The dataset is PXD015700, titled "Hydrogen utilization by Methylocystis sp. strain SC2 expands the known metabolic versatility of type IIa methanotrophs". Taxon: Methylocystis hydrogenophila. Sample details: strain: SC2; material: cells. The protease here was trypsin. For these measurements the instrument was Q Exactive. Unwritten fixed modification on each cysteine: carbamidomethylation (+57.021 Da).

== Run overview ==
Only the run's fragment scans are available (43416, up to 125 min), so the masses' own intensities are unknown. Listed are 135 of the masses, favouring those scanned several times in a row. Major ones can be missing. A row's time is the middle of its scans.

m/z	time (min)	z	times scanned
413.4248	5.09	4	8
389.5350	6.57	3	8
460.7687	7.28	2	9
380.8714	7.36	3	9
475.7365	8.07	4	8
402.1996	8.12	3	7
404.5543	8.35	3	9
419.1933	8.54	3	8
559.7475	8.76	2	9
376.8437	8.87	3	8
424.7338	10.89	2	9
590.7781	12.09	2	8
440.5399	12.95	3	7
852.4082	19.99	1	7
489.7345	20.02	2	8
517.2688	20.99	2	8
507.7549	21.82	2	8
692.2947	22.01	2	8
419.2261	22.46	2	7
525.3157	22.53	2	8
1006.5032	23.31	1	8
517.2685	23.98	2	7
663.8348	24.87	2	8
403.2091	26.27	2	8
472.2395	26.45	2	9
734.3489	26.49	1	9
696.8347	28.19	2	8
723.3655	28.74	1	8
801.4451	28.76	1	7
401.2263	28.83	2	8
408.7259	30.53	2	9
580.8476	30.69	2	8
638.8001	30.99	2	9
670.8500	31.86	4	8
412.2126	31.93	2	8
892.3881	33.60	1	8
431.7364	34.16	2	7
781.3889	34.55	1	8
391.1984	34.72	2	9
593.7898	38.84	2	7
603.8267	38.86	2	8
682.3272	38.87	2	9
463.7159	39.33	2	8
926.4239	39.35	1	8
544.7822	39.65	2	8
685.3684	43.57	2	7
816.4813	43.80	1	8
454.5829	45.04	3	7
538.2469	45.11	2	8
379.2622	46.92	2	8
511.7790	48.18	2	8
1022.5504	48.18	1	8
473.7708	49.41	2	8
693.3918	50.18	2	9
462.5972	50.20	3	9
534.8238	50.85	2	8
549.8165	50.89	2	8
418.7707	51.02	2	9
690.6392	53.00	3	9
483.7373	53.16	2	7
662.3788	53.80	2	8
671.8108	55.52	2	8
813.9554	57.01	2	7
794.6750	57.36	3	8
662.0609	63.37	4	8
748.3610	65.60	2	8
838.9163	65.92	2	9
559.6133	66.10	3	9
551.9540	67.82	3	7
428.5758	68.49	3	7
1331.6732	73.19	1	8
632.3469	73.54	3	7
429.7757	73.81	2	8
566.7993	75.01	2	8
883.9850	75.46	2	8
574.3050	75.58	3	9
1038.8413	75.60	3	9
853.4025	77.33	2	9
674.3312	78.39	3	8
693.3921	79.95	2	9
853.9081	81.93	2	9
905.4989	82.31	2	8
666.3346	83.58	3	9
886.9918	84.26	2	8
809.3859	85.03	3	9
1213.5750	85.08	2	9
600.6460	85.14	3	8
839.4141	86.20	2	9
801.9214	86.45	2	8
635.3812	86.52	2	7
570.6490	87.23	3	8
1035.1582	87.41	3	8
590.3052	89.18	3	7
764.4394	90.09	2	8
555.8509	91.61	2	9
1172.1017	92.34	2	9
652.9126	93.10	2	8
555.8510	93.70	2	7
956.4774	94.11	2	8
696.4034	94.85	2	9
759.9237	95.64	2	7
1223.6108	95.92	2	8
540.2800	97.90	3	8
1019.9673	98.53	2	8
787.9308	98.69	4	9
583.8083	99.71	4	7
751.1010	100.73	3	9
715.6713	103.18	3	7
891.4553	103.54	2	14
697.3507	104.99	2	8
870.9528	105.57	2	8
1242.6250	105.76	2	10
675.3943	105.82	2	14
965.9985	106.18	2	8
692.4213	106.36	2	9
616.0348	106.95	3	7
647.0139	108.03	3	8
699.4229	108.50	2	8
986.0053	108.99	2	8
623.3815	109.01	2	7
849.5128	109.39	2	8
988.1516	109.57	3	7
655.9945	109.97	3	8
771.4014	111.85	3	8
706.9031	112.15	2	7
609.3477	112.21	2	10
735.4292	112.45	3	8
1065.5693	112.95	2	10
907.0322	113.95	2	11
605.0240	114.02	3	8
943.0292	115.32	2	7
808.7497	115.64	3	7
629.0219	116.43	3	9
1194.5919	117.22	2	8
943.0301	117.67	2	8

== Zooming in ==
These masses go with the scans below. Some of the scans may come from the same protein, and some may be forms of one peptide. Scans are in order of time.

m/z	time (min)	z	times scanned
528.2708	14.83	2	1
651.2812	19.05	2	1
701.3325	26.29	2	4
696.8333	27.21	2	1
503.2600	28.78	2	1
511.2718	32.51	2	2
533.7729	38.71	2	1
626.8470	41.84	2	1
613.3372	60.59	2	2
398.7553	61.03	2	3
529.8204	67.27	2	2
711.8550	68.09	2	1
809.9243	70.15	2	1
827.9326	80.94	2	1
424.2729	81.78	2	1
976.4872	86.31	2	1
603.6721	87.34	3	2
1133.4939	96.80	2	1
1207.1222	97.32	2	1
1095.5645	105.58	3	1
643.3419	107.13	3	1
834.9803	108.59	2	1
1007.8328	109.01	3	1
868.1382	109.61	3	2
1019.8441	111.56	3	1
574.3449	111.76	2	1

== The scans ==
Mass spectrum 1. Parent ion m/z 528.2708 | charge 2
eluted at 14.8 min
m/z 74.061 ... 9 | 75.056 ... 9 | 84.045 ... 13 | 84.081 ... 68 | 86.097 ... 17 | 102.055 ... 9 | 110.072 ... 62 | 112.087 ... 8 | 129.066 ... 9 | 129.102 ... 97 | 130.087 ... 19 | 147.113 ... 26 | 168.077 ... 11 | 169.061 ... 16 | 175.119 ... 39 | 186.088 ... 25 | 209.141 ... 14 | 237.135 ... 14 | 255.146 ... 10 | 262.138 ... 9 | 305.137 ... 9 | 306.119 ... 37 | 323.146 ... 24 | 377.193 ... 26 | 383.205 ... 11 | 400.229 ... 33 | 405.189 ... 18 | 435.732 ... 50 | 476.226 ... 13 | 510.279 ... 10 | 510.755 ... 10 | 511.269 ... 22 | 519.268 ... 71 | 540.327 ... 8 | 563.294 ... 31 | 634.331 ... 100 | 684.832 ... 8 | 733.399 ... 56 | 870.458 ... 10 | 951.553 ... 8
Best match: QGHVAYPQR
Match probability: 99%
Source protein: Succinyl-diaminopimelate desuccinylase (dapE, A0A3G8M0W3, Methylocystis rosea)
Fragment matches: y1 = 175.119; y3 = 400.229; y4 = 563.294; y5 = 634.331; y6 = 733.399; y7 = 870.458; y7 2+ = 435.732; b2 = 186.088; b3 = 323.146; y3-NH3 = 383.205; b2-H2O = 168.077; b2-NH3 = 169.061; b3-H2O = 305.137; b3-NH3 = 306.119; b4-NH3 = 405.189; b5-NH3 = 476.226; parent-H2O 2+ = 519.268; HV-CO internal = 209.141; HV internal = 237.135; imm. Q-NH3 = 84.045; imm. H = 110.072; imm. R-NH3 = 112.087

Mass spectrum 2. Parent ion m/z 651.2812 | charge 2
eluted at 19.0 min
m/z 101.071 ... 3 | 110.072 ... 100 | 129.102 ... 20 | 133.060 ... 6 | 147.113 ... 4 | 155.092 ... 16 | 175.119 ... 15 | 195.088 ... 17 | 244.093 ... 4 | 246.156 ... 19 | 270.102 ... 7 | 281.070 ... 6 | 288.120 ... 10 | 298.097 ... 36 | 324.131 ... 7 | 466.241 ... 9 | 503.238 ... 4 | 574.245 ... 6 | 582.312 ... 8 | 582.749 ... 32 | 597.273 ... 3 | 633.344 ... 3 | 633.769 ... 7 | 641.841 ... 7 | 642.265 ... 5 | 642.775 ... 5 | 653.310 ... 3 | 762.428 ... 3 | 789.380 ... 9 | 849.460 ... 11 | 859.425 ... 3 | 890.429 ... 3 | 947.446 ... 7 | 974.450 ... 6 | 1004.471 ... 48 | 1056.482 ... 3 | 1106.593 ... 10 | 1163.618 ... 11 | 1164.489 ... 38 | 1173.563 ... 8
Best match: HCGGTHWGYAR
Match probability: 99%
Source protein: Uncharacterized protein (F7D13_00330, A0ABX6EC90, Methylocystis rosea)
Fragment matches: y1 = 175.119; y2 = 246.156; y4 = 466.241; y6 = 789.380; y7 = 890.429; y8 = 947.446; y9 = 1004.471; y10 2+ = 582.749; b2 = 298.097; y10-NH3 2+ = 574.245; a2 = 270.102; parent-NH3 2+ = 642.775; imm. H = 110.072

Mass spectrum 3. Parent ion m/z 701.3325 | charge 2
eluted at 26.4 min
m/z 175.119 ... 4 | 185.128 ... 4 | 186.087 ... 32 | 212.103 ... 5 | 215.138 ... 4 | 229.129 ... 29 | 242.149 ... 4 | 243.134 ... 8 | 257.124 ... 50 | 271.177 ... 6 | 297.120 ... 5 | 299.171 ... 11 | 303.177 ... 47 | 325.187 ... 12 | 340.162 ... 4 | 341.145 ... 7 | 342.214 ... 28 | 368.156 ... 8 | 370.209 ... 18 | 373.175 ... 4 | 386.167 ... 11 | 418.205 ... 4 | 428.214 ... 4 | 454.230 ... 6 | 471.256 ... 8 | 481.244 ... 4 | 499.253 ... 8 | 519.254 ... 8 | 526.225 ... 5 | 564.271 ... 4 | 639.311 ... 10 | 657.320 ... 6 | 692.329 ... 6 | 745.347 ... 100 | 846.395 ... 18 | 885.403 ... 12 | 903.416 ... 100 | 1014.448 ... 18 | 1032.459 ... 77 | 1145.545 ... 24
Best match: no reliable match

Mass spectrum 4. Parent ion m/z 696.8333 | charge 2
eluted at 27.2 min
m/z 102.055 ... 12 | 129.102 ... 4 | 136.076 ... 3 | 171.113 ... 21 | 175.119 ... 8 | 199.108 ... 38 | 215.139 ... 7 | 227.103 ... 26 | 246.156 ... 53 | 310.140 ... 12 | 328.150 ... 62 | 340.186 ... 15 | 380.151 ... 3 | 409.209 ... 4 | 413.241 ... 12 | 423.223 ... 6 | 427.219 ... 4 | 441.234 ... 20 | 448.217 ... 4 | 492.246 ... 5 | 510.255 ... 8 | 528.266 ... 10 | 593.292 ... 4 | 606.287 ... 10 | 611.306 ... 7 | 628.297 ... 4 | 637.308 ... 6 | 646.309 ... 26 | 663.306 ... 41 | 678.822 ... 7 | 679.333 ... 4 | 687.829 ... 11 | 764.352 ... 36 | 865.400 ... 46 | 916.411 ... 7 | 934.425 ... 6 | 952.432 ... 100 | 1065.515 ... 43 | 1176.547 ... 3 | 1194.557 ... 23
Best match: TPELSTTGGTSDAR
Match probability: 99%
Source protein: Succinyl-diaminopimelate desuccinylase (dapE, A0A3G8M0W3, Methylocystis rosea)
Fragment matches: y1 = 175.119; y2 = 246.156; y4 = 448.217; y6 = 606.287; y7 = 663.306; y8 = 764.352; y9 = 865.400; y10 = 952.432; y11 = 1065.515; y12 = 1194.557; y13 2+ = 646.309; b2 = 199.108; b3 = 328.150; b4 = 441.234; b5 = 528.266; y10-H2O = 934.425; y12-H2O = 1176.547; y13-H2O 2+ = 637.308; b3-H2O = 310.140; b4-H2O = 423.223; b5-H2O = 510.255; b6-H2O = 611.306; a2 = 171.113; a4 = 413.241; parent-H2O 2+ = 687.829; PE internal = 227.103; PEL internal = 340.186; PELS internal = 427.219; imm. E = 102.055

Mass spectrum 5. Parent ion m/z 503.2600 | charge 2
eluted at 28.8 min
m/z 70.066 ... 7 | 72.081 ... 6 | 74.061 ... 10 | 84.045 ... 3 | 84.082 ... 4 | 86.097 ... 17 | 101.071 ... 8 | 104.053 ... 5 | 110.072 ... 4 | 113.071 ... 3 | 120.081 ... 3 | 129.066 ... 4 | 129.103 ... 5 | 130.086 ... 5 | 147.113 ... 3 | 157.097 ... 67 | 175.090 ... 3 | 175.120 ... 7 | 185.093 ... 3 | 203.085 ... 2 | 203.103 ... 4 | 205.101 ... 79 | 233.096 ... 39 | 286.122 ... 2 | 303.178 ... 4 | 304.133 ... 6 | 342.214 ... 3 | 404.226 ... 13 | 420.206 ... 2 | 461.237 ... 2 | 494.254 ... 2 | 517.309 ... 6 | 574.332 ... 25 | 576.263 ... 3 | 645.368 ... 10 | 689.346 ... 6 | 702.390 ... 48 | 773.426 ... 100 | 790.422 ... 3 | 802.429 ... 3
Best match: TMAGAGITGAR
Match probability: 99%
Source protein: Enoyl-[acyl-carrier-protein] reductase [NADH] (fabI, A0ABX6EI86, Methylocystis rosea)
Fragment matches: y1 = 175.120; y3 = 303.178; y4 = 404.226; y5 = 517.309; y6 = 574.332; y7 = 645.368; y8 = 702.390; y9 = 773.426; b2 = 233.096; b3 = 304.133; b3-H2O = 286.122; a1 = 74.061; a2 = 205.101; parent-H2O 2+ = 494.254; AG-CO internal = 101.071; AG internal = 129.066; MA-CO internal = 175.090; MA internal = 203.085; imm. L/I = 86.097; imm. M = 104.053

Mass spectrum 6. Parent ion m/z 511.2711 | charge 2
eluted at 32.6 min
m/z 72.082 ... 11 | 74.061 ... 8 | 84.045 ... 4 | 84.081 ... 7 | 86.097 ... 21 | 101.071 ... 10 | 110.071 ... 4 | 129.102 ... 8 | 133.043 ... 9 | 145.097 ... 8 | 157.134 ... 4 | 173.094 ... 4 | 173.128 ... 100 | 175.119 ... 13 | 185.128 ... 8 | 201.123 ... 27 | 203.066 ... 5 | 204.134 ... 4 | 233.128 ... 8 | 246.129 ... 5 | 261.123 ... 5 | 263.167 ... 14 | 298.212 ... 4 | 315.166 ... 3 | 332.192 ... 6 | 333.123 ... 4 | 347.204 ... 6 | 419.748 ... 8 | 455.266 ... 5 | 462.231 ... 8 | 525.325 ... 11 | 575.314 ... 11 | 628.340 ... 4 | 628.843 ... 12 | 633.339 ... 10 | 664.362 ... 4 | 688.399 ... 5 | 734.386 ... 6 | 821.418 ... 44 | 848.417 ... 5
Best match: TVSTGLMQGK
Match probability: 85%
Runners-up: something unlisted (15%)
Source protein: Enoyl-[acyl-carrier-protein] reductase [NADH] (fabI, A0ABX6EI86, Methylocystis rosea)
Fragment matches: y2 = 204.134; y3 = 332.192; y6 = 633.339; y7 = 734.386; y8 = 821.418; b2 = 201.123; y1-H2O = 129.102; y3-NH3 = 315.166; a1 = 74.061; a2 = 173.128; imm. V = 72.082; imm. Q-NH3 = 84.045; imm. K-NH3 = 84.081; imm. L/I = 86.097; imm. Q = 101.071

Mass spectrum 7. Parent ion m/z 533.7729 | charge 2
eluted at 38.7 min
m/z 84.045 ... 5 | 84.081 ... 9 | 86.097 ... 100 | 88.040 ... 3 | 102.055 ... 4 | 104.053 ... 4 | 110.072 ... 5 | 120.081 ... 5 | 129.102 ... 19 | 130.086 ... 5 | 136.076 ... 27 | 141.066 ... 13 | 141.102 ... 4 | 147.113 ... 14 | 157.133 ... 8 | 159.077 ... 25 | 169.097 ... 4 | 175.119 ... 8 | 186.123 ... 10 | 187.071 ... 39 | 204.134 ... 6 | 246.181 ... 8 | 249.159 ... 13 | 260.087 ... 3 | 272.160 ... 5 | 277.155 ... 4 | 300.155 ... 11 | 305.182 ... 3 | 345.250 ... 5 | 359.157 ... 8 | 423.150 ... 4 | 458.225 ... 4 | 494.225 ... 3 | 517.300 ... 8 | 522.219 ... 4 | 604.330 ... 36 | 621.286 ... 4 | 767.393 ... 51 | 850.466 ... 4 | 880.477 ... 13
Best match: GEIYSGDVVK
Match probability: 99%
Source protein: GTP pyrophosphokinase rsh (EHO51_11535, A0A3G8M5R5, Methylocystis rosea)
Fragment matches: y1 = 147.113; y2 = 246.181; y3 = 345.250; y5 = 517.300; y6 = 604.330; y7 = 767.393; y8 = 880.477; b2 = 187.071; b3 = 300.155; y1-H2O = 129.102; y1-NH3 = 130.086; a2 = 159.077; a3 = 272.160; IY-CO internal = 249.159; SGD internal = 260.087; IY internal = 277.155; SGDV internal = 359.157; YSGD internal = 423.150; imm. E-H2O = 84.045; imm. K-NH3 = 84.081; imm. L/I = 86.097; imm. D = 88.040; imm. E = 102.055; imm. Y = 136.076

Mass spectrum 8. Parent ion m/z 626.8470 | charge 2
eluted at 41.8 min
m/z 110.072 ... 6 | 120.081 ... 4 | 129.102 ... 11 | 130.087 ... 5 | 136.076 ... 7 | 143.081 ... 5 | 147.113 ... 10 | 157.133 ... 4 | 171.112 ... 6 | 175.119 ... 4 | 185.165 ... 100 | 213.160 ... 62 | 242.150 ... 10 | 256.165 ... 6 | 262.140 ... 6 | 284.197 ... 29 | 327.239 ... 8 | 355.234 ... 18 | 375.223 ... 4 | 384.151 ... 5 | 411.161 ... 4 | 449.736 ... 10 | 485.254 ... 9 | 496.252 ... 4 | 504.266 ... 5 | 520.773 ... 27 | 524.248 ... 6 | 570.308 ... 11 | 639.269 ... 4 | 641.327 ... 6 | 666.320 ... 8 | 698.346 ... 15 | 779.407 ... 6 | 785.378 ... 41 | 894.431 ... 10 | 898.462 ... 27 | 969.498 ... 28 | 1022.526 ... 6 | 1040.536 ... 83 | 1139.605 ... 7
Best match: IVAALSGHELDK
Match probability: 99%
Source protein: Succinyl-diaminopimelate desuccinylase (dapE, A0A3G8M0W3, Methylocystis rosea)
Fragment matches: y1 = 147.113; y2 = 262.140; y3 = 375.223; y4 = 504.266; y5 = 641.327; y6 = 698.346; y7 = 785.378; y8 = 898.462; y8 2+ = 449.736; y9 = 969.498; y9 2+ = 485.254; y10 = 1040.536; y10 2+ = 520.773; y11 = 1139.605; y11 2+ = 570.308; b2 = 213.160; b3 = 284.197; b4 = 355.234; y1-H2O = 129.102; y1-NH3 = 130.087; y10-H2O = 1022.526; a2 = 185.165; a4 = 327.239; AA internal = 143.081; VA internal = 171.112; VAA internal = 242.150; AAL internal = 256.165; SGHE internal = 411.161; imm. H = 110.072

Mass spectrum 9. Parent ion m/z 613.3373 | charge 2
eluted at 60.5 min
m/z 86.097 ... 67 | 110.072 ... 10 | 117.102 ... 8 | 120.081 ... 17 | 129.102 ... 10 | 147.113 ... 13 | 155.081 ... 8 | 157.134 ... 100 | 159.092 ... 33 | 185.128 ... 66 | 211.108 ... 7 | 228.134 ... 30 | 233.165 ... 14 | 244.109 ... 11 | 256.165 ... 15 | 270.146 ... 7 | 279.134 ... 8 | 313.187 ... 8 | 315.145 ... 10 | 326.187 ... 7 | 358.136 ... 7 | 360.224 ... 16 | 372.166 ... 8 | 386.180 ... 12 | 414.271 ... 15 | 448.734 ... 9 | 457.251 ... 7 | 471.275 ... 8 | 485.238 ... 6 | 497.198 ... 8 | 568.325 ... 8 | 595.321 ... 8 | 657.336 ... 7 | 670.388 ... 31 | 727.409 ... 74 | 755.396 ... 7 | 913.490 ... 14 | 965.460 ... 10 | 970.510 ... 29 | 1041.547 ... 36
Best match: unknown

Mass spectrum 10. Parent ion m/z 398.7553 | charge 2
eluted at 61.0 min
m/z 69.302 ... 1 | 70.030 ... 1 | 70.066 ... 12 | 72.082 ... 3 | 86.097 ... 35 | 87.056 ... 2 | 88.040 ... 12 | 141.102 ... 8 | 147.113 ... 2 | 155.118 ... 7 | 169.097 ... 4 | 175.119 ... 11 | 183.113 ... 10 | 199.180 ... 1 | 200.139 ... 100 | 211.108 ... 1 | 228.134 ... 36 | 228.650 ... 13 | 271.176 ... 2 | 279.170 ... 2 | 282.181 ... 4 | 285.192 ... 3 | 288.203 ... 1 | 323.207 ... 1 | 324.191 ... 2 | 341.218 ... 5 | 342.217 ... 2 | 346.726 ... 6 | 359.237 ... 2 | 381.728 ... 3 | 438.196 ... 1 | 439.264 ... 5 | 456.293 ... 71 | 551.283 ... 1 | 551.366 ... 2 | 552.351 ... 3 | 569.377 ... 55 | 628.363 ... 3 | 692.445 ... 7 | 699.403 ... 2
Best match: GGLIALPR
Match probability: 35%
Runners-up: something unlisted (65%)
Source protein: GTP pyrophosphokinase rsh (EHO51_11535, A0A3G8M5R5, Methylocystis rosea), if the peptide is right
Fragment matches: y1 = 175.119; y4 = 456.293; y4 2+ = 228.650; y5 = 569.377; y5 2+ = 285.192; b3 = 228.134; b4 = 341.218; y4-NH3 = 439.264; y5-NH3 = 552.351; b4-H2O = 323.207; a2 = 87.056; a3 = 200.139; ALP internal = 282.181; imm. P = 70.066; imm. L/I = 86.097

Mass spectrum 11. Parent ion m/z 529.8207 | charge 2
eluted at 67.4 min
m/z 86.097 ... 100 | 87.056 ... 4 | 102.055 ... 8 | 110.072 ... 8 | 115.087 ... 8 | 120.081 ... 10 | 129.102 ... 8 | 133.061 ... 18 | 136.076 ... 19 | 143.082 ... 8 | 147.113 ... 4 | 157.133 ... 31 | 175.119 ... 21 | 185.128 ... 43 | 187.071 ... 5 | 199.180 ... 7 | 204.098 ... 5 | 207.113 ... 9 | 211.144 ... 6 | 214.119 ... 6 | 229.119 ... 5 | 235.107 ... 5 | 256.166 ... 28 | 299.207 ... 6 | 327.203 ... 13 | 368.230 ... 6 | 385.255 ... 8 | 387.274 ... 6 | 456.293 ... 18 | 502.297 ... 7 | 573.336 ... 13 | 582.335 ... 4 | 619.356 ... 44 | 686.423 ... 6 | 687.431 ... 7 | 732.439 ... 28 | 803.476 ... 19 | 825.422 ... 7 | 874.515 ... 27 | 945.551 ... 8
Best match: LAAALYAPLR
Match probability: 99%
Source protein: DUF302 domain-containing protein (F7D13_08140, A0ABX6ELC6, Methylocystis rosea)
Fragment matches: y1 = 175.119; y3 = 385.255; y4 = 456.293; y5 = 619.356; y6 = 732.439; y7 = 803.476; y8 = 874.515; y9 = 945.551; b2 = 185.128; b3 = 256.166; b4 = 327.203; y3-NH3 = 368.230; a2 = 157.133; a4 = 299.207; AA-CO internal = 115.087; AA internal = 143.082; YA-CO internal = 207.113; PL internal = 211.144; AAA internal = 214.119; YA internal = 235.107; imm. L/I = 86.097; imm. Y = 136.076

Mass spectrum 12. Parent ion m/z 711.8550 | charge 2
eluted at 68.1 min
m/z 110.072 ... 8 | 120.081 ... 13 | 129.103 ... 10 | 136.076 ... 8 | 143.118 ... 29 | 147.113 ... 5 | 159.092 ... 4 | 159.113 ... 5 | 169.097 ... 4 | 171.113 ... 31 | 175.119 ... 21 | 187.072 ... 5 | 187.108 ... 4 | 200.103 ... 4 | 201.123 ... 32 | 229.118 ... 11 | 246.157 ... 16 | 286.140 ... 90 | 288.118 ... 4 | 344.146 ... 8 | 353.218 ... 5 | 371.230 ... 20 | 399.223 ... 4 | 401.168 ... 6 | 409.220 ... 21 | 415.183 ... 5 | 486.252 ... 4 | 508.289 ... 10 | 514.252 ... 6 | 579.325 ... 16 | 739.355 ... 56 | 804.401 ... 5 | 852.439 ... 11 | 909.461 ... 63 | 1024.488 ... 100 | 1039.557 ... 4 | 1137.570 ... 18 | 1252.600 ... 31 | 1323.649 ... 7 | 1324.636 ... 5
Best match: VADIDGLCAVYAR
Match probability: 99%
Source protein: Succinyl-diaminopimelate desuccinylase (dapE, A0A3G8M0W3, Methylocystis rosea)
Fragment matches: y1 = 175.119; y2 = 246.157; y3 = 409.220; y4 = 508.289; y5 = 579.325; y6 = 739.355; y7 = 852.439; y8 = 909.461; y9 = 1024.488; y10 = 1137.570; y11 = 1252.600; b2 = 171.113; b3 = 286.140; b4 = 399.223; b5 = 514.252; a2 = 143.118; a4 = 371.230; a5 = 486.252; AD internal = 187.072; DI-CO internal = 201.123; DI internal = 229.118; DID internal = 344.146; DIDG internal = 401.168; ADID internal = 415.183; imm. Y = 136.076

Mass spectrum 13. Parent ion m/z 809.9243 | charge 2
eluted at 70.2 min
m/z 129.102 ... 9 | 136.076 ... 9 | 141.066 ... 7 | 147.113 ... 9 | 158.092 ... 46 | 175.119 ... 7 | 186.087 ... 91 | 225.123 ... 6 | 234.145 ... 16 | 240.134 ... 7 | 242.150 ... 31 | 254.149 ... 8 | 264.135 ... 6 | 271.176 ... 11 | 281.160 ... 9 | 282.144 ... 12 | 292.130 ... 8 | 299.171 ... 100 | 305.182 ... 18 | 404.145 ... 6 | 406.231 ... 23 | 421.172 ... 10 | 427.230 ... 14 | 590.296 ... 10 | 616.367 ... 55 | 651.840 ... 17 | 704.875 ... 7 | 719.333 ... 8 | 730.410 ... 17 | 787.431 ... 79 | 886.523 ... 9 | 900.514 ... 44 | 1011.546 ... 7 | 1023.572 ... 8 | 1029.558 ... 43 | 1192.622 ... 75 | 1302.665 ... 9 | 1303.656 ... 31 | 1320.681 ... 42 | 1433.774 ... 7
Best match: NAIQYEIGNPLTASK
Match probability: 99%
Source protein: DUF302 domain-containing protein (F7D13_08140, A0ABX6ELC6, Methylocystis rosea)
Fragment matches: y1 = 147.113; y2 = 234.145; y3 = 305.182; y4 = 406.231; y6 = 616.367; y7 = 730.410; y8 = 787.431; y9 = 900.514; y10 = 1029.558; y11 = 1192.622; y12 = 1320.681; y13 = 1433.774; b2 = 186.087; b3 = 299.171; b4 = 427.230; b5 = 590.296; b6 = 719.333; y1-H2O = 129.102; y10-H2O = 1011.546; y12-H2O = 1302.665; y12-NH3 = 1303.656; y12-H2O 2+ = 651.840; b3-H2O = 281.160; b3-NH3 = 282.144; a2 = 158.092; a3 = 271.176; IQ internal = 242.150; QY-CO internal = 264.135; QY internal = 292.130; QYE internal = 421.172; imm. Y = 136.076

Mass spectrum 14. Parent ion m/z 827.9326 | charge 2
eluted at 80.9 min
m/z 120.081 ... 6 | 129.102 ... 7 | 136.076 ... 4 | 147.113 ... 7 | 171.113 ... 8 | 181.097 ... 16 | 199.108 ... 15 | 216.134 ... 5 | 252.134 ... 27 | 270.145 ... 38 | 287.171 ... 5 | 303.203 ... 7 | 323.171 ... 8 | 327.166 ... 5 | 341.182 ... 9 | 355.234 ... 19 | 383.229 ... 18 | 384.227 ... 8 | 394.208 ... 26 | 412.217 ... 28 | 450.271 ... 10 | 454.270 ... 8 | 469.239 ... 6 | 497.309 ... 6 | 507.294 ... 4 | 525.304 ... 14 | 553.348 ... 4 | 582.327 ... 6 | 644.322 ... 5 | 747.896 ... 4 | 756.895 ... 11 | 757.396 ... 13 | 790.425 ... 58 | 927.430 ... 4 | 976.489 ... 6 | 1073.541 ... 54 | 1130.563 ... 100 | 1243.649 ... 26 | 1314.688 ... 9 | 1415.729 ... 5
Best match: AAPTAIGPGEPGWFGVK
Match probability: 99%
Source protein: GTP pyrophosphokinase rsh (EHO51_11535, A0A3G8M5R5, Methylocystis rosea)
Fragment matches: y1 = 147.113; y3 = 303.203; y4 = 450.271; y7 = 790.425; y9 = 976.489; y10 = 1073.541; y11 = 1130.563; y12 = 1243.649; y13 = 1314.688; y14 = 1415.729; y15 2+ = 756.895; b4 = 341.182; b5 = 412.217; b6 = 525.304; b7 = 582.327; y1-H2O = 129.102; y15-H2O 2+ = 747.896; b4-H2O = 323.171; b5-H2O = 394.208; b6-H2O = 507.294; a5 = 384.227; a6 = 497.309; IG internal = 171.113; PT-H2O internal = 181.097; PT internal = 199.108; APT-H2O internal = 252.134; APT internal = 270.145; PTAI internal = 383.229; PGWFGV internal = 644.322; imm. F = 120.081; y15 2+ isotope = 757.396

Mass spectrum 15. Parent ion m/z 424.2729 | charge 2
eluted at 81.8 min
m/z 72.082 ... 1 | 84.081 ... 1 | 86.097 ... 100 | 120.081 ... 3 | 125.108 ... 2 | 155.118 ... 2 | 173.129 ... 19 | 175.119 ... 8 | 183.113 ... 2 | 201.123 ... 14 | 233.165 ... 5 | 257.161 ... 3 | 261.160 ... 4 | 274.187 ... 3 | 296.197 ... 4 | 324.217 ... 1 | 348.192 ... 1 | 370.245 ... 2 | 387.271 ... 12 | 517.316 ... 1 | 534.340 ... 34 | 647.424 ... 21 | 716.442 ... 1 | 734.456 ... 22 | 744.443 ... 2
Best match: LSIFLVR
Match probability: 99%
Source protein: DUF302 domain-containing protein (F7D13_08140, A0ABX6ELC6, Methylocystis rosea)
Fragment matches: y1 = 175.119; y2 = 274.187; y3 = 387.271; y4 = 534.340; y5 = 647.424; y5 2+ = 324.217; y6 = 734.456; b2 = 201.123; y2-NH3 = 257.161; y3-NH3 = 370.245; y4-NH3 = 517.316; y6-H2O = 716.442; b2-H2O = 183.113; b3-H2O = 296.197; a2 = 173.129; IF-CO internal = 233.165; IF internal = 261.160; SIF internal = 348.192; imm. V = 72.082; imm. L/I = 86.097; imm. F = 120.081

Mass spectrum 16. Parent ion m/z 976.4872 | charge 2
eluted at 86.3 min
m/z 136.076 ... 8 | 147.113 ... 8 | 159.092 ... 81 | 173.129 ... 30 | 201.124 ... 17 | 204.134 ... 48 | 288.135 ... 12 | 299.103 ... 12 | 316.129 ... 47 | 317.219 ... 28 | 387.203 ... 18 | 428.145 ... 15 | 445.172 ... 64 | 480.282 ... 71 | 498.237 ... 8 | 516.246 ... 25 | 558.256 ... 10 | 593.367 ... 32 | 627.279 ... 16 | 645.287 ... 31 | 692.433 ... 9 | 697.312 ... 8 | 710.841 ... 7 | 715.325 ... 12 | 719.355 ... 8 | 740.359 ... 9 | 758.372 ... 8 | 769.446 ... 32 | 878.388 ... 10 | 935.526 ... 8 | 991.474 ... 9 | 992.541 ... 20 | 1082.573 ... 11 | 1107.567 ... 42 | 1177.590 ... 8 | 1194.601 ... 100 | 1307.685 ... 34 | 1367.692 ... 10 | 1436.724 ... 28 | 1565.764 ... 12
Best match: not identified

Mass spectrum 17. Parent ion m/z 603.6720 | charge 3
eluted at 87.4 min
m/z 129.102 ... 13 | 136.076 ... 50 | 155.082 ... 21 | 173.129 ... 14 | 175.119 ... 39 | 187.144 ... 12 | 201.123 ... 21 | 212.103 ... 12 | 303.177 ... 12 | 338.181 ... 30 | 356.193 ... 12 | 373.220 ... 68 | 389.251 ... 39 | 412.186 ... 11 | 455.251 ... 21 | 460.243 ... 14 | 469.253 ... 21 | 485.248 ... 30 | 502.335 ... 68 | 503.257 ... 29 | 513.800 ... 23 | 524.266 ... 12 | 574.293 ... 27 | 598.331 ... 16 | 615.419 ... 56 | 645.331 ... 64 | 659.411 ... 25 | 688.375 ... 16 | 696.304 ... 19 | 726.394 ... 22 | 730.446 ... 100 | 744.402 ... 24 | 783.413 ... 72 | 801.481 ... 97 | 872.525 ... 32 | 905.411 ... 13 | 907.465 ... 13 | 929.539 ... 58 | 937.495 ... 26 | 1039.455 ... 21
Best match: TVHFIGAGPGAADLLTLR
Match probability: 99%
Source protein: Precorrin-4 C(11)-methyltransferase (cobM, A0ABX6EFM2, Methylocystis rosea)
Fragment matches: y1 = 175.119; y3 = 389.251; y4 = 502.335; y5 = 615.419; y6 = 730.446; y7 = 801.481; y8 = 872.525; y9 = 929.539; y10 2+ = 513.800; b2 = 201.123; b3 = 338.181; b4 = 485.248; b5 = 598.331; b7 = 726.394; b8 = 783.413; b10 = 937.495; b10 2+ = 469.253; b10-H2O 2+ = 460.243; b14-H2O 2+ = 645.331; a2 = 173.129; GP internal = 155.082; GPG internal = 212.103

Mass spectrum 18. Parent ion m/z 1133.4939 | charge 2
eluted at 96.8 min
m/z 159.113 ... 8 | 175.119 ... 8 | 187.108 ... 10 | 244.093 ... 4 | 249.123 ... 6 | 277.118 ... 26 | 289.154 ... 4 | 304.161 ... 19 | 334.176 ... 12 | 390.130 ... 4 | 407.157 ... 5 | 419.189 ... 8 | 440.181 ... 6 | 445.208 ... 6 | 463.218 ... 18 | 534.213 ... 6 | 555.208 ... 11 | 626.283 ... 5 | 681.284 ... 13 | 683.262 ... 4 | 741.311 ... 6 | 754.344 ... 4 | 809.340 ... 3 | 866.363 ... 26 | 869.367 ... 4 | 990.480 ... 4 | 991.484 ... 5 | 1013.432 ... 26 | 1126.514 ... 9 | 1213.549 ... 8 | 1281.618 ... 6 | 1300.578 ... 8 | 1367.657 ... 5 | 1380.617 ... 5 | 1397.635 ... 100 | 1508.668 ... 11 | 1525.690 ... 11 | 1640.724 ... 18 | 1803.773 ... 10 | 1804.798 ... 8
Best match: SVFEYDQPSSLFGQFDDER
Match probability: 99%
Source protein: DUF302 domain-containing protein (F7D13_08140, A0ABX6ELC6, Methylocystis rosea)
Fragment matches: y1 = 175.119; y2 = 304.161; y3 = 419.189; y4 = 534.213; y5 = 681.284; y6 = 809.340; y7 = 866.363; y8 = 1013.432; y9 = 1126.514; y10 = 1213.549; y11 = 1300.578; y12 = 1397.635; y13 = 1525.690; y14 = 1640.724; y15 = 1803.773; b2 = 187.108; b3 = 334.176; b4 = 463.218; b5 = 626.283; b6 = 741.311; b7 = 869.367; y12-NH3 = 1380.617; y13-NH3 = 1508.668; y13-H2O 2+ = 754.344; b4-H2O = 445.208; a2 = 159.113; DQ internal = 244.093; FE-CO internal = 249.123; FE internal = 277.118; YDQ internal = 407.157; FEY internal = 440.181; FEYD internal = 555.208

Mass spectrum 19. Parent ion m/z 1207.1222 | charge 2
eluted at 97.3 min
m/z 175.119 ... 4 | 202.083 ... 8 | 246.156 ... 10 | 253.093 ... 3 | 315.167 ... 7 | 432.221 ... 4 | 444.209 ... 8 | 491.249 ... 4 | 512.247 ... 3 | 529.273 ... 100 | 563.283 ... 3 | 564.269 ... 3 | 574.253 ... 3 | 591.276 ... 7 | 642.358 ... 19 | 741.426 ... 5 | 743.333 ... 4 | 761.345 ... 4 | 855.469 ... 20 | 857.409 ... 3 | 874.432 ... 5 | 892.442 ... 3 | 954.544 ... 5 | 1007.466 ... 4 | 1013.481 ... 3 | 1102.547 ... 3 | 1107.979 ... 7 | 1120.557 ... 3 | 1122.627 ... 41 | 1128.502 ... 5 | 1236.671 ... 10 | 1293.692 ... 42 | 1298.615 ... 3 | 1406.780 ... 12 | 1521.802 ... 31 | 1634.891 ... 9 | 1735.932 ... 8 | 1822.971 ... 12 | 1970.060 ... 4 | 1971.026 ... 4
Best match: SNLEFSTIDIGNPAVNVIPGEAR
Match probability: 99%
Source protein: Succinyl-diaminopimelate desuccinylase (dapE, A0A3G8M0W3, Methylocystis rosea)
Fragment matches: y1 = 175.119; y2 = 246.156; y4 = 432.221; y5 = 529.273; y6 = 642.358; y7 = 741.426; y8 = 855.469; y9 = 954.544; y11 = 1122.627; y12 = 1236.671; y13 = 1293.692; y14 = 1406.780; y15 = 1521.802; y16 = 1634.891; y17 = 1735.932; y18 = 1822.971; b2 = 202.083; b3 = 315.167; b4 = 444.209; b5 = 591.276; b8 = 892.442; b9 = 1007.466; b10 = 1120.557; y5-NH3 = 512.247; b5-NH3 = 574.253; b7-H2O = 761.345; b8-H2O = 874.432; b10-H2O = 1102.547; a5 = 563.283

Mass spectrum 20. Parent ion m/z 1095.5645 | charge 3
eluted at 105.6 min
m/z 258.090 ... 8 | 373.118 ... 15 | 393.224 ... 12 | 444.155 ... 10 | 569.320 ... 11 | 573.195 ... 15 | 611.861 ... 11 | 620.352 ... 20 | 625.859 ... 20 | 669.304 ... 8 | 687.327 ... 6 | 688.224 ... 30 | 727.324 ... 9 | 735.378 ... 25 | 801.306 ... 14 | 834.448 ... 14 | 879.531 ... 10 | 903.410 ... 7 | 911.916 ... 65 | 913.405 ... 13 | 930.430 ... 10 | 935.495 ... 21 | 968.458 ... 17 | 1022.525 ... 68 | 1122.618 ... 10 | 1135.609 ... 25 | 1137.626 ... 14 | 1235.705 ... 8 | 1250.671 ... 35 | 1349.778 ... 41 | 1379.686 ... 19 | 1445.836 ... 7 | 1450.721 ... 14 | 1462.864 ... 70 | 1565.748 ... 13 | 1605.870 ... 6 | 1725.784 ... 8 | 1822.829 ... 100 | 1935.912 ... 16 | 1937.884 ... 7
Best match: VKPLAQELGSNLVLPCDAEDISTVDQVFAR
Match probability: 99%
Source protein: Enoyl-[acyl-carrier-protein] reductase [NADH] (fabI, A0ABX6EI86, Methylocystis rosea)
Fragment matches: y3 = 393.224; y5 = 620.352; y6 = 735.378; y7 = 834.448; y8 = 935.495; y9 = 1022.525; y10 = 1135.609; y12 = 1379.686; y13 = 1450.721; y14 = 1565.748; y15 = 1725.784; y16 = 1822.829; y16 2+ = 911.916; y17 = 1935.912; y17 2+ = 968.458; b8 = 879.531; b11 = 1137.626; b11 2+ = 569.320; b12 2+ = 625.859; b13 = 1349.778; b14 = 1462.864; y16-NH3 2+ = 903.410; b14-NH3 = 1445.836; PC internal = 258.090; PCD internal = 373.118; PCDA internal = 444.155; PCDAE internal = 573.195; PCDAED internal = 688.224

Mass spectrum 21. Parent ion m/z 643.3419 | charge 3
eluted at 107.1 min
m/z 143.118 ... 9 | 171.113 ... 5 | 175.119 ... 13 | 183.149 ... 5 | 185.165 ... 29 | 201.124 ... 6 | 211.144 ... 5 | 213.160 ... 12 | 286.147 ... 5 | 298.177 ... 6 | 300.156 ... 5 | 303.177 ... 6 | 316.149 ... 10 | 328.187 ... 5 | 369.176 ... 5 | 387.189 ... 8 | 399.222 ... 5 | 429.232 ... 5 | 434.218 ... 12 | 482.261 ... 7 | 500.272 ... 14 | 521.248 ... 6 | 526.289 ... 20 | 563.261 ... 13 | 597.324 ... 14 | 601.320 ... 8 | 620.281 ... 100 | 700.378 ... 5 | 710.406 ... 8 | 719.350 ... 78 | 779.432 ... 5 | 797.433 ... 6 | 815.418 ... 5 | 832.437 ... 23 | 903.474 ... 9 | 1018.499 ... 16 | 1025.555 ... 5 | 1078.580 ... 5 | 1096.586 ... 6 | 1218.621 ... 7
Best match: IVDTAPLSLDAIIAEMQQ
Match probability: 99%
Source protein: Precorrin-4 C(11)-methyltransferase (cobM, A0ABX6EFM2, Methylocystis rosea)
Fragment matches: y6 = 719.350; y7 = 832.437; y8 = 903.474; y9 = 1018.499; y11 = 1218.621; b2 = 213.160; b3 = 328.187; b4 = 429.232; b5 = 500.272; b6 = 597.324; b7 = 710.406; b8 = 797.433; b10 = 1025.555; b11 = 1096.586; b5-H2O = 482.261; b8-H2O = 779.432; b11-H2O = 1078.580; a2 = 185.165; PL-CO internal = 183.149; LS internal = 201.124; PL internal = 211.144; PLS internal = 298.177; LDA internal = 300.156; VDT internal = 316.149; VDTA internal = 387.189; PLSLD internal = 526.289

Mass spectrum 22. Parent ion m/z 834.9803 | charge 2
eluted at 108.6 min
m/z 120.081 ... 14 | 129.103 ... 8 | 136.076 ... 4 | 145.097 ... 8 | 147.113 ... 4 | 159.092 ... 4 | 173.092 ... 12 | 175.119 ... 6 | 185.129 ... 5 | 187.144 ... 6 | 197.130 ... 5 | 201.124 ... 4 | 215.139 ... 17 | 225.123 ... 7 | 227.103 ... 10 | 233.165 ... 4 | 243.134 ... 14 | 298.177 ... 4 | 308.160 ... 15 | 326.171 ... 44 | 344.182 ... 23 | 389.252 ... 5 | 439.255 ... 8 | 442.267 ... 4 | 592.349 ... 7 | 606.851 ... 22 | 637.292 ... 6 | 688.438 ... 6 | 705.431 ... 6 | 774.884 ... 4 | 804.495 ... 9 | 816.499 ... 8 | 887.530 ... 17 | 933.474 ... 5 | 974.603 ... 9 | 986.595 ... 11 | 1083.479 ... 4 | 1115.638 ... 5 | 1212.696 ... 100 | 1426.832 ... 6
Best match: ELTLPEVAQSLVLTR
Match probability: 99%
Source protein: Precorrin-4 C(11)-methyltransferase (cobM, A0ABX6EFM2, Methylocystis rosea)
Fragment matches: y1 = 175.119; y3 = 389.252; y6 = 688.438; y7 = 816.499; y8 = 887.530; y9 = 986.595; y10 = 1115.638; y11 = 1212.696; y11 2+ = 606.851; y13 = 1426.832; b2 = 243.134; b3 = 344.182; b2-H2O = 225.123; b3-H2O = 326.171; b4-H2O = 439.255; a2 = 215.139; SL internal = 201.124; PE internal = 227.103

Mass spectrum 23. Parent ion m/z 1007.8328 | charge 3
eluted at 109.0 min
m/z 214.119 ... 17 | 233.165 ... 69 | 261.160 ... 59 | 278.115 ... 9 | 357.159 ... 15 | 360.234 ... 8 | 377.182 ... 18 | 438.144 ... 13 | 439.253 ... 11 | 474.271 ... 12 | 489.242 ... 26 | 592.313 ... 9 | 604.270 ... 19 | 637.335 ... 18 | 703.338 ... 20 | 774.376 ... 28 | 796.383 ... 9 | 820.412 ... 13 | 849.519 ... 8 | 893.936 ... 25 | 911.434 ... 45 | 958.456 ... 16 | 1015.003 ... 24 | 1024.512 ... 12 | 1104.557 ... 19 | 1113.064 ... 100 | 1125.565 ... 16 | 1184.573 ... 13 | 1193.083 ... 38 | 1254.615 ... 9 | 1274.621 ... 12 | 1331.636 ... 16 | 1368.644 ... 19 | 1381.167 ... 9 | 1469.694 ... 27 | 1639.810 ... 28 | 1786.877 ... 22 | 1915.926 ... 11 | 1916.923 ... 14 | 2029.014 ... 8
Best match: FIVNYCPVLEFGLTNETIHAVDENAR
Match probability: 99%
Source protein: Succinyl-diaminopimelate desuccinylase (dapE, A0A3G8M0W3, Methylocystis rosea)
Fragment matches: y4 = 489.242; y5 = 604.270; y6 = 703.338; y7 = 774.376; y8 = 911.434; y9 = 1024.512; y10 = 1125.565; y11 = 1254.615; y12 = 1368.644; y13 = 1469.694; y15 = 1639.810; y15 2+ = 820.412; y16 = 1786.877; y16 2+ = 893.936; y17 = 1915.926; y17 2+ = 958.456; y18 = 2029.014; y18 2+ = 1015.003; y20 2+ = 1113.064; y21 2+ = 1193.083; y22 2+ = 1274.621; y24 2+ = 1381.167; b2 = 261.160; b3 = 360.234; b4 = 474.271; b5 = 637.335; b23 2+ = 1331.636; y20-NH3 2+ = 1104.557; y21-NH3 2+ = 1184.573; a2 = 233.165; VN internal = 214.119; NY internal = 278.115; CPV internal = 357.159; VNY internal = 377.182; NYC internal = 438.144; PVLE internal = 439.253; y17 isotope = 1916.923

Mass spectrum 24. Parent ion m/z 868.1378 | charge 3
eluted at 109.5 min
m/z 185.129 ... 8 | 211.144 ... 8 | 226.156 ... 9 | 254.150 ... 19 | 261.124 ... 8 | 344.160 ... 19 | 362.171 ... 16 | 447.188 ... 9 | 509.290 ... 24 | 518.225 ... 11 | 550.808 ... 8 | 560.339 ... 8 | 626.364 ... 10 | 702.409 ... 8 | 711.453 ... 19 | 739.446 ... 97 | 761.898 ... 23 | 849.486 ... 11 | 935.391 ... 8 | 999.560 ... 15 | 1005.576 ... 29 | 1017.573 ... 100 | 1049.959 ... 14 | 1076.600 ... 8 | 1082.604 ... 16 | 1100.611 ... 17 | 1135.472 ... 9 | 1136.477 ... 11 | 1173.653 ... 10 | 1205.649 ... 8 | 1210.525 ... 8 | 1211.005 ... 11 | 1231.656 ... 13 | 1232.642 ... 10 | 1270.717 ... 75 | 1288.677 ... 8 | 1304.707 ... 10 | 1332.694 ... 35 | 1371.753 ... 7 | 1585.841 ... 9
Best match: RLDALGIPCTMTPGVPAFAAASAALK picked at isotope +3
Match probability: 90%
Source protein: Precorrin-4 C(11)-methyltransferase (cobM, A0ABX6EFM2, Methylocystis rosea)
Fragment matches: y6 = 560.339; y8 = 702.409; y9 = 849.486; y11 = 1017.573; y11 2+ = 509.290; y13 = 1173.653; y14 = 1270.717; y15 = 1371.753; b6 = 626.364; b7 = 739.446; y11-H2O = 999.560; y17-H2O = 1585.841; a7 = 711.453; AL internal = 185.129; IP internal = 211.144; PGV internal = 254.150

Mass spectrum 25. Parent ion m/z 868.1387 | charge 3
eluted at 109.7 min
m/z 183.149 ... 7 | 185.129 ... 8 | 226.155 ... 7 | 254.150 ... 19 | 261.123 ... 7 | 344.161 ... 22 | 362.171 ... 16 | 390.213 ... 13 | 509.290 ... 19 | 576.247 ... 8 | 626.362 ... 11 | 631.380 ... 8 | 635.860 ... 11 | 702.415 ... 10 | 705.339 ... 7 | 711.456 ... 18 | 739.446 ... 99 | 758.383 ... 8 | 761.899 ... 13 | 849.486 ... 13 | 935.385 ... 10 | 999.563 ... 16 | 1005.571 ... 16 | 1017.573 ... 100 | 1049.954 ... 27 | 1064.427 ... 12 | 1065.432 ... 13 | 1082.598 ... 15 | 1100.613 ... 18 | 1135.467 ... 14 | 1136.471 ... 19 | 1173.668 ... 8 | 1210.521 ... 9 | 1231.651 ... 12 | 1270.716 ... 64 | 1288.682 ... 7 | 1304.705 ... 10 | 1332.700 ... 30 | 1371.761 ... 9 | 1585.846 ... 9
Best match: RLDALGIPCTMTPGVPAFAAASAALK picked at isotope +3
Match probability: 90%
Source protein: Precorrin-4 C(11)-methyltransferase (cobM, A0ABX6EFM2, Methylocystis rosea)
Fragment matches: y7 = 631.380; y8 = 702.415; y9 = 849.486; y11 = 1017.573; y11 2+ = 509.290; y13 = 1173.668; y14 = 1270.716; y14 2+ = 635.860; y15 = 1371.761; b6 = 626.362; b7 = 739.446; y11-H2O = 999.563; y17-H2O = 1585.846; a7 = 711.456; AL internal = 185.129; PGV internal = 254.150

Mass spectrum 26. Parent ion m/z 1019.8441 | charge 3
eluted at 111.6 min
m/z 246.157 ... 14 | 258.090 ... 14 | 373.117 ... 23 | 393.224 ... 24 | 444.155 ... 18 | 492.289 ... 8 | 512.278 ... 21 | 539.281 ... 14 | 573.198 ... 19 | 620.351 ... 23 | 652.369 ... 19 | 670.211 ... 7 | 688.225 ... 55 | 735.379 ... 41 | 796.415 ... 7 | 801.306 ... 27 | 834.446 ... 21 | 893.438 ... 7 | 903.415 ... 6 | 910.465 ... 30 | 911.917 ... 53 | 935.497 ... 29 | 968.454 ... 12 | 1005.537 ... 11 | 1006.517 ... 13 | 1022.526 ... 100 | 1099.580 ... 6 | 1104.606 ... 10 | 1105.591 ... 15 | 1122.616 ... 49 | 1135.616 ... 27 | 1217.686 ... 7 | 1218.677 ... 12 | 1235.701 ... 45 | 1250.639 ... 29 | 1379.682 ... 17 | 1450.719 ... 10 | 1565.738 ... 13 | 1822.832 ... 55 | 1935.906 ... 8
Relative to scan 20, the neutral mass is about 227.16 Da lighter. The peaks in common include that scan's y10, y12, y13, y14, y16, y16 2+, y17 and y17 2+. Moved by the same mass: that scan's b8 to 652.369 (b6 here), b11 to 910.465 (b9 here), b13 to 1122.616 (b11 here), b14 to 1235.701 (b12 here).
Best match: PLAQELGSNLVLPCDAEDISTVDQVFAR
Match probability: 99%
Source protein: Enoyl-[acyl-carrier-protein] reductase [NADH] (fabI, A0ABX6EI86, Methylocystis rosea)
Fragment matches: y2 = 246.157; y3 = 393.224; y4 = 492.289; y5 = 620.351; y6 = 735.379; y7 = 834.446; y8 = 935.497; y9 = 1022.526; y10 = 1135.616; y11 = 1250.639; y12 = 1379.682; y13 = 1450.719; y14 = 1565.738; y16 = 1822.832; y16 2+ = 911.917; y17 = 1935.906; y17 2+ = 968.454; b5 = 539.281; b6 = 652.369; b8 = 796.415; b9 = 910.465; b11 = 1122.616; b12 = 1235.701; y16-NH3 2+ = 903.415; b9-NH3 = 893.438; b10-H2O = 1005.537; b10-NH3 = 1006.517; b11-H2O = 1104.606; b11-NH3 = 1105.591; b12-H2O = 1217.686; b12-NH3 = 1218.677; PC internal = 258.090; PCD internal = 373.117; PCDA internal = 444.155; PCDAE internal = 573.198; PCDAED internal = 688.225

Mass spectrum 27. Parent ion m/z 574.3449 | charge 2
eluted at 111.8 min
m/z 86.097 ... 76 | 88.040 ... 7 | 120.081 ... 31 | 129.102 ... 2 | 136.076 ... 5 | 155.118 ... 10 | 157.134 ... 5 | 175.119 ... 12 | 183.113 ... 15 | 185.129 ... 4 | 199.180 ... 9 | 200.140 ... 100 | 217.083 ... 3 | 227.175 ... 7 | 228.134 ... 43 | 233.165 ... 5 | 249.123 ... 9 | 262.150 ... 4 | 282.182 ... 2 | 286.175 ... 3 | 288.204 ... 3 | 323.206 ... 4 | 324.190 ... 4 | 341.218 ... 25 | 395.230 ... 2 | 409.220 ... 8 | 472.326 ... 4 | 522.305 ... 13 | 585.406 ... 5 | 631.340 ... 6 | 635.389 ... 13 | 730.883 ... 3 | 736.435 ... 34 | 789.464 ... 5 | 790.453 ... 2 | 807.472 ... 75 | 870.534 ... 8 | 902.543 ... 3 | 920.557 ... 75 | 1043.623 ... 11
Best match: NLLATLLFSR
Match probability: 99%
Source protein: 4-alpha-glucanotransferase (LMG27198_03680, A0A9W6GQX5, Methylocystis echinoides)
Fragment matches: y1 = 175.119; y2 = 262.150; y3 = 409.220; y4 = 522.305; y5 = 635.389; y6 = 736.435; y7 = 807.472; y8 = 920.557; b2 = 228.134; b3 = 341.218; y7-H2O = 789.464; y7-NH3 = 790.453; y8-H2O = 902.543; b3-H2O = 323.206; b3-NH3 = 324.190; b4-NH3 = 395.230; a2 = 200.140; LA-CO internal = 157.134; LA internal = 185.129; LL-CO internal = 199.180; LL internal = 227.175; LAT internal = 286.175; imm. L/I = 86.097; imm. F = 120.081

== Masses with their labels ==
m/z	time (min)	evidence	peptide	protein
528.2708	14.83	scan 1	QGHVAYPQR	dapE
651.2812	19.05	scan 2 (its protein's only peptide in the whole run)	HCGGTHWGYAR	Uncharacterized protein (A0ABX6EC90) (rests on one peptide)
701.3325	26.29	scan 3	unlabelled	-
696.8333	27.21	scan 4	TPELSTTGGTSDAR	dapE
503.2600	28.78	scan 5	TMAGAGITGAR	fabI
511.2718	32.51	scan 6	TVSTGLMQGK	fabI
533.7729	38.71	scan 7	GEIYSGDVVK	GTP pyrophosphokinase rsh (A0A3G8M5R5)
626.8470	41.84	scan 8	IVAALSGHELDK	dapE
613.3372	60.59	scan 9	unlabelled	-
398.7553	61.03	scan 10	GGLIALPR (only a guess)	GTP pyrophosphokinase rsh (A0A3G8M5R5), if the peptide is right
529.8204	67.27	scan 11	LAAALYAPLR	DUF302 domain-containing protein (A0ABX6ELC6)
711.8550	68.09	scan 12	VADIDGLCAVYAR	dapE
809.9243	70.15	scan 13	NAIQYEIGNPLTASK	DUF302 domain-containing protein (A0ABX6ELC6)
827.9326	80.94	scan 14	AAPTAIGPGEPGWFGVK	GTP pyrophosphokinase rsh (A0A3G8M5R5)
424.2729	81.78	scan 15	LSIFLVR	DUF302 domain-containing protein (A0ABX6ELC6)
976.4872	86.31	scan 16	unlabelled	-
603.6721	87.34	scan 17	TVHFIGAGPGAADLLTLR	cobM
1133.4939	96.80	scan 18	SVFEYDQPSSLFGQFDDER	DUF302 domain-containing protein (A0ABX6ELC6)
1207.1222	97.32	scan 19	SNLEFSTIDIGNPAVNVIPGEAR	dapE
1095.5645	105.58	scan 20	VKPLAQELGSNLVLPCDAEDISTVDQVFAR	fabI
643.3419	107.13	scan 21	IVDTAPLSLDAIIAEMQQ	cobM
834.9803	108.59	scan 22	ELTLPEVAQSLVLTR	cobM
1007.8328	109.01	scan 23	FIVNYCPVLEFGLTNETIHAVDENAR	dapE
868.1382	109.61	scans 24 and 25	RLDALGIPCTMTPGVPAFAAASAALK picked at isotope +3	cobM
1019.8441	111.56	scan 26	PLAQELGSNLVLPCDAEDISTVDQVFAR	fabI
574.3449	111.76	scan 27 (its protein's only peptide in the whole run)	NLLATLLFSR	4-alpha-glucanotransferase (A0A9W6GQX5) (rests on one peptide)

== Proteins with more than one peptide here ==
- Scans 1, 4, 8, 12, 19 and 23: 6 peptides of Succinyl-diaminopimelate desuccinylase (dapE, A0A3G8M0W3, Methylocystis rosea). These scans cover residues 198-206, 217-228, 236-258 and 325-377 of its 389 residues.
- Scans 5, 6, 20 and 26: 4 peptides of Enoyl-[acyl-carrier-protein] reductase [NADH] (fabI, A0ABX6EI86, Methylocystis rosea). These scans cover residues 2-11, 52-81 and 197-207 of its 269 residues.
- Scans 7 and 14: 2 peptides of GTP pyrophosphokinase rsh (EHO51_11535, A0A3G8M5R5, Methylocystis rosea). These scans cover residues 532-541 and 553-569 of its 735 residues. Scan 10 may belong here too.
- Scans 11, 13, 15 and 18: 4 peptides of DUF302 domain-containing protein (F7D13_08140, A0ABX6ELC6, Methylocystis rosea). These scans cover residues 64-70, 84-98, 104-113 and 124-142 of its 163 residues.
- Scans 17, 21, 22, 24 and 25: 4 peptides of Precorrin-4 C(11)-methyltransferase (cobM, A0ABX6EFM2, Methylocystis rosea). These scans cover residues 2-19, 51-68, 96-121 and 123-137 of its 254 residues.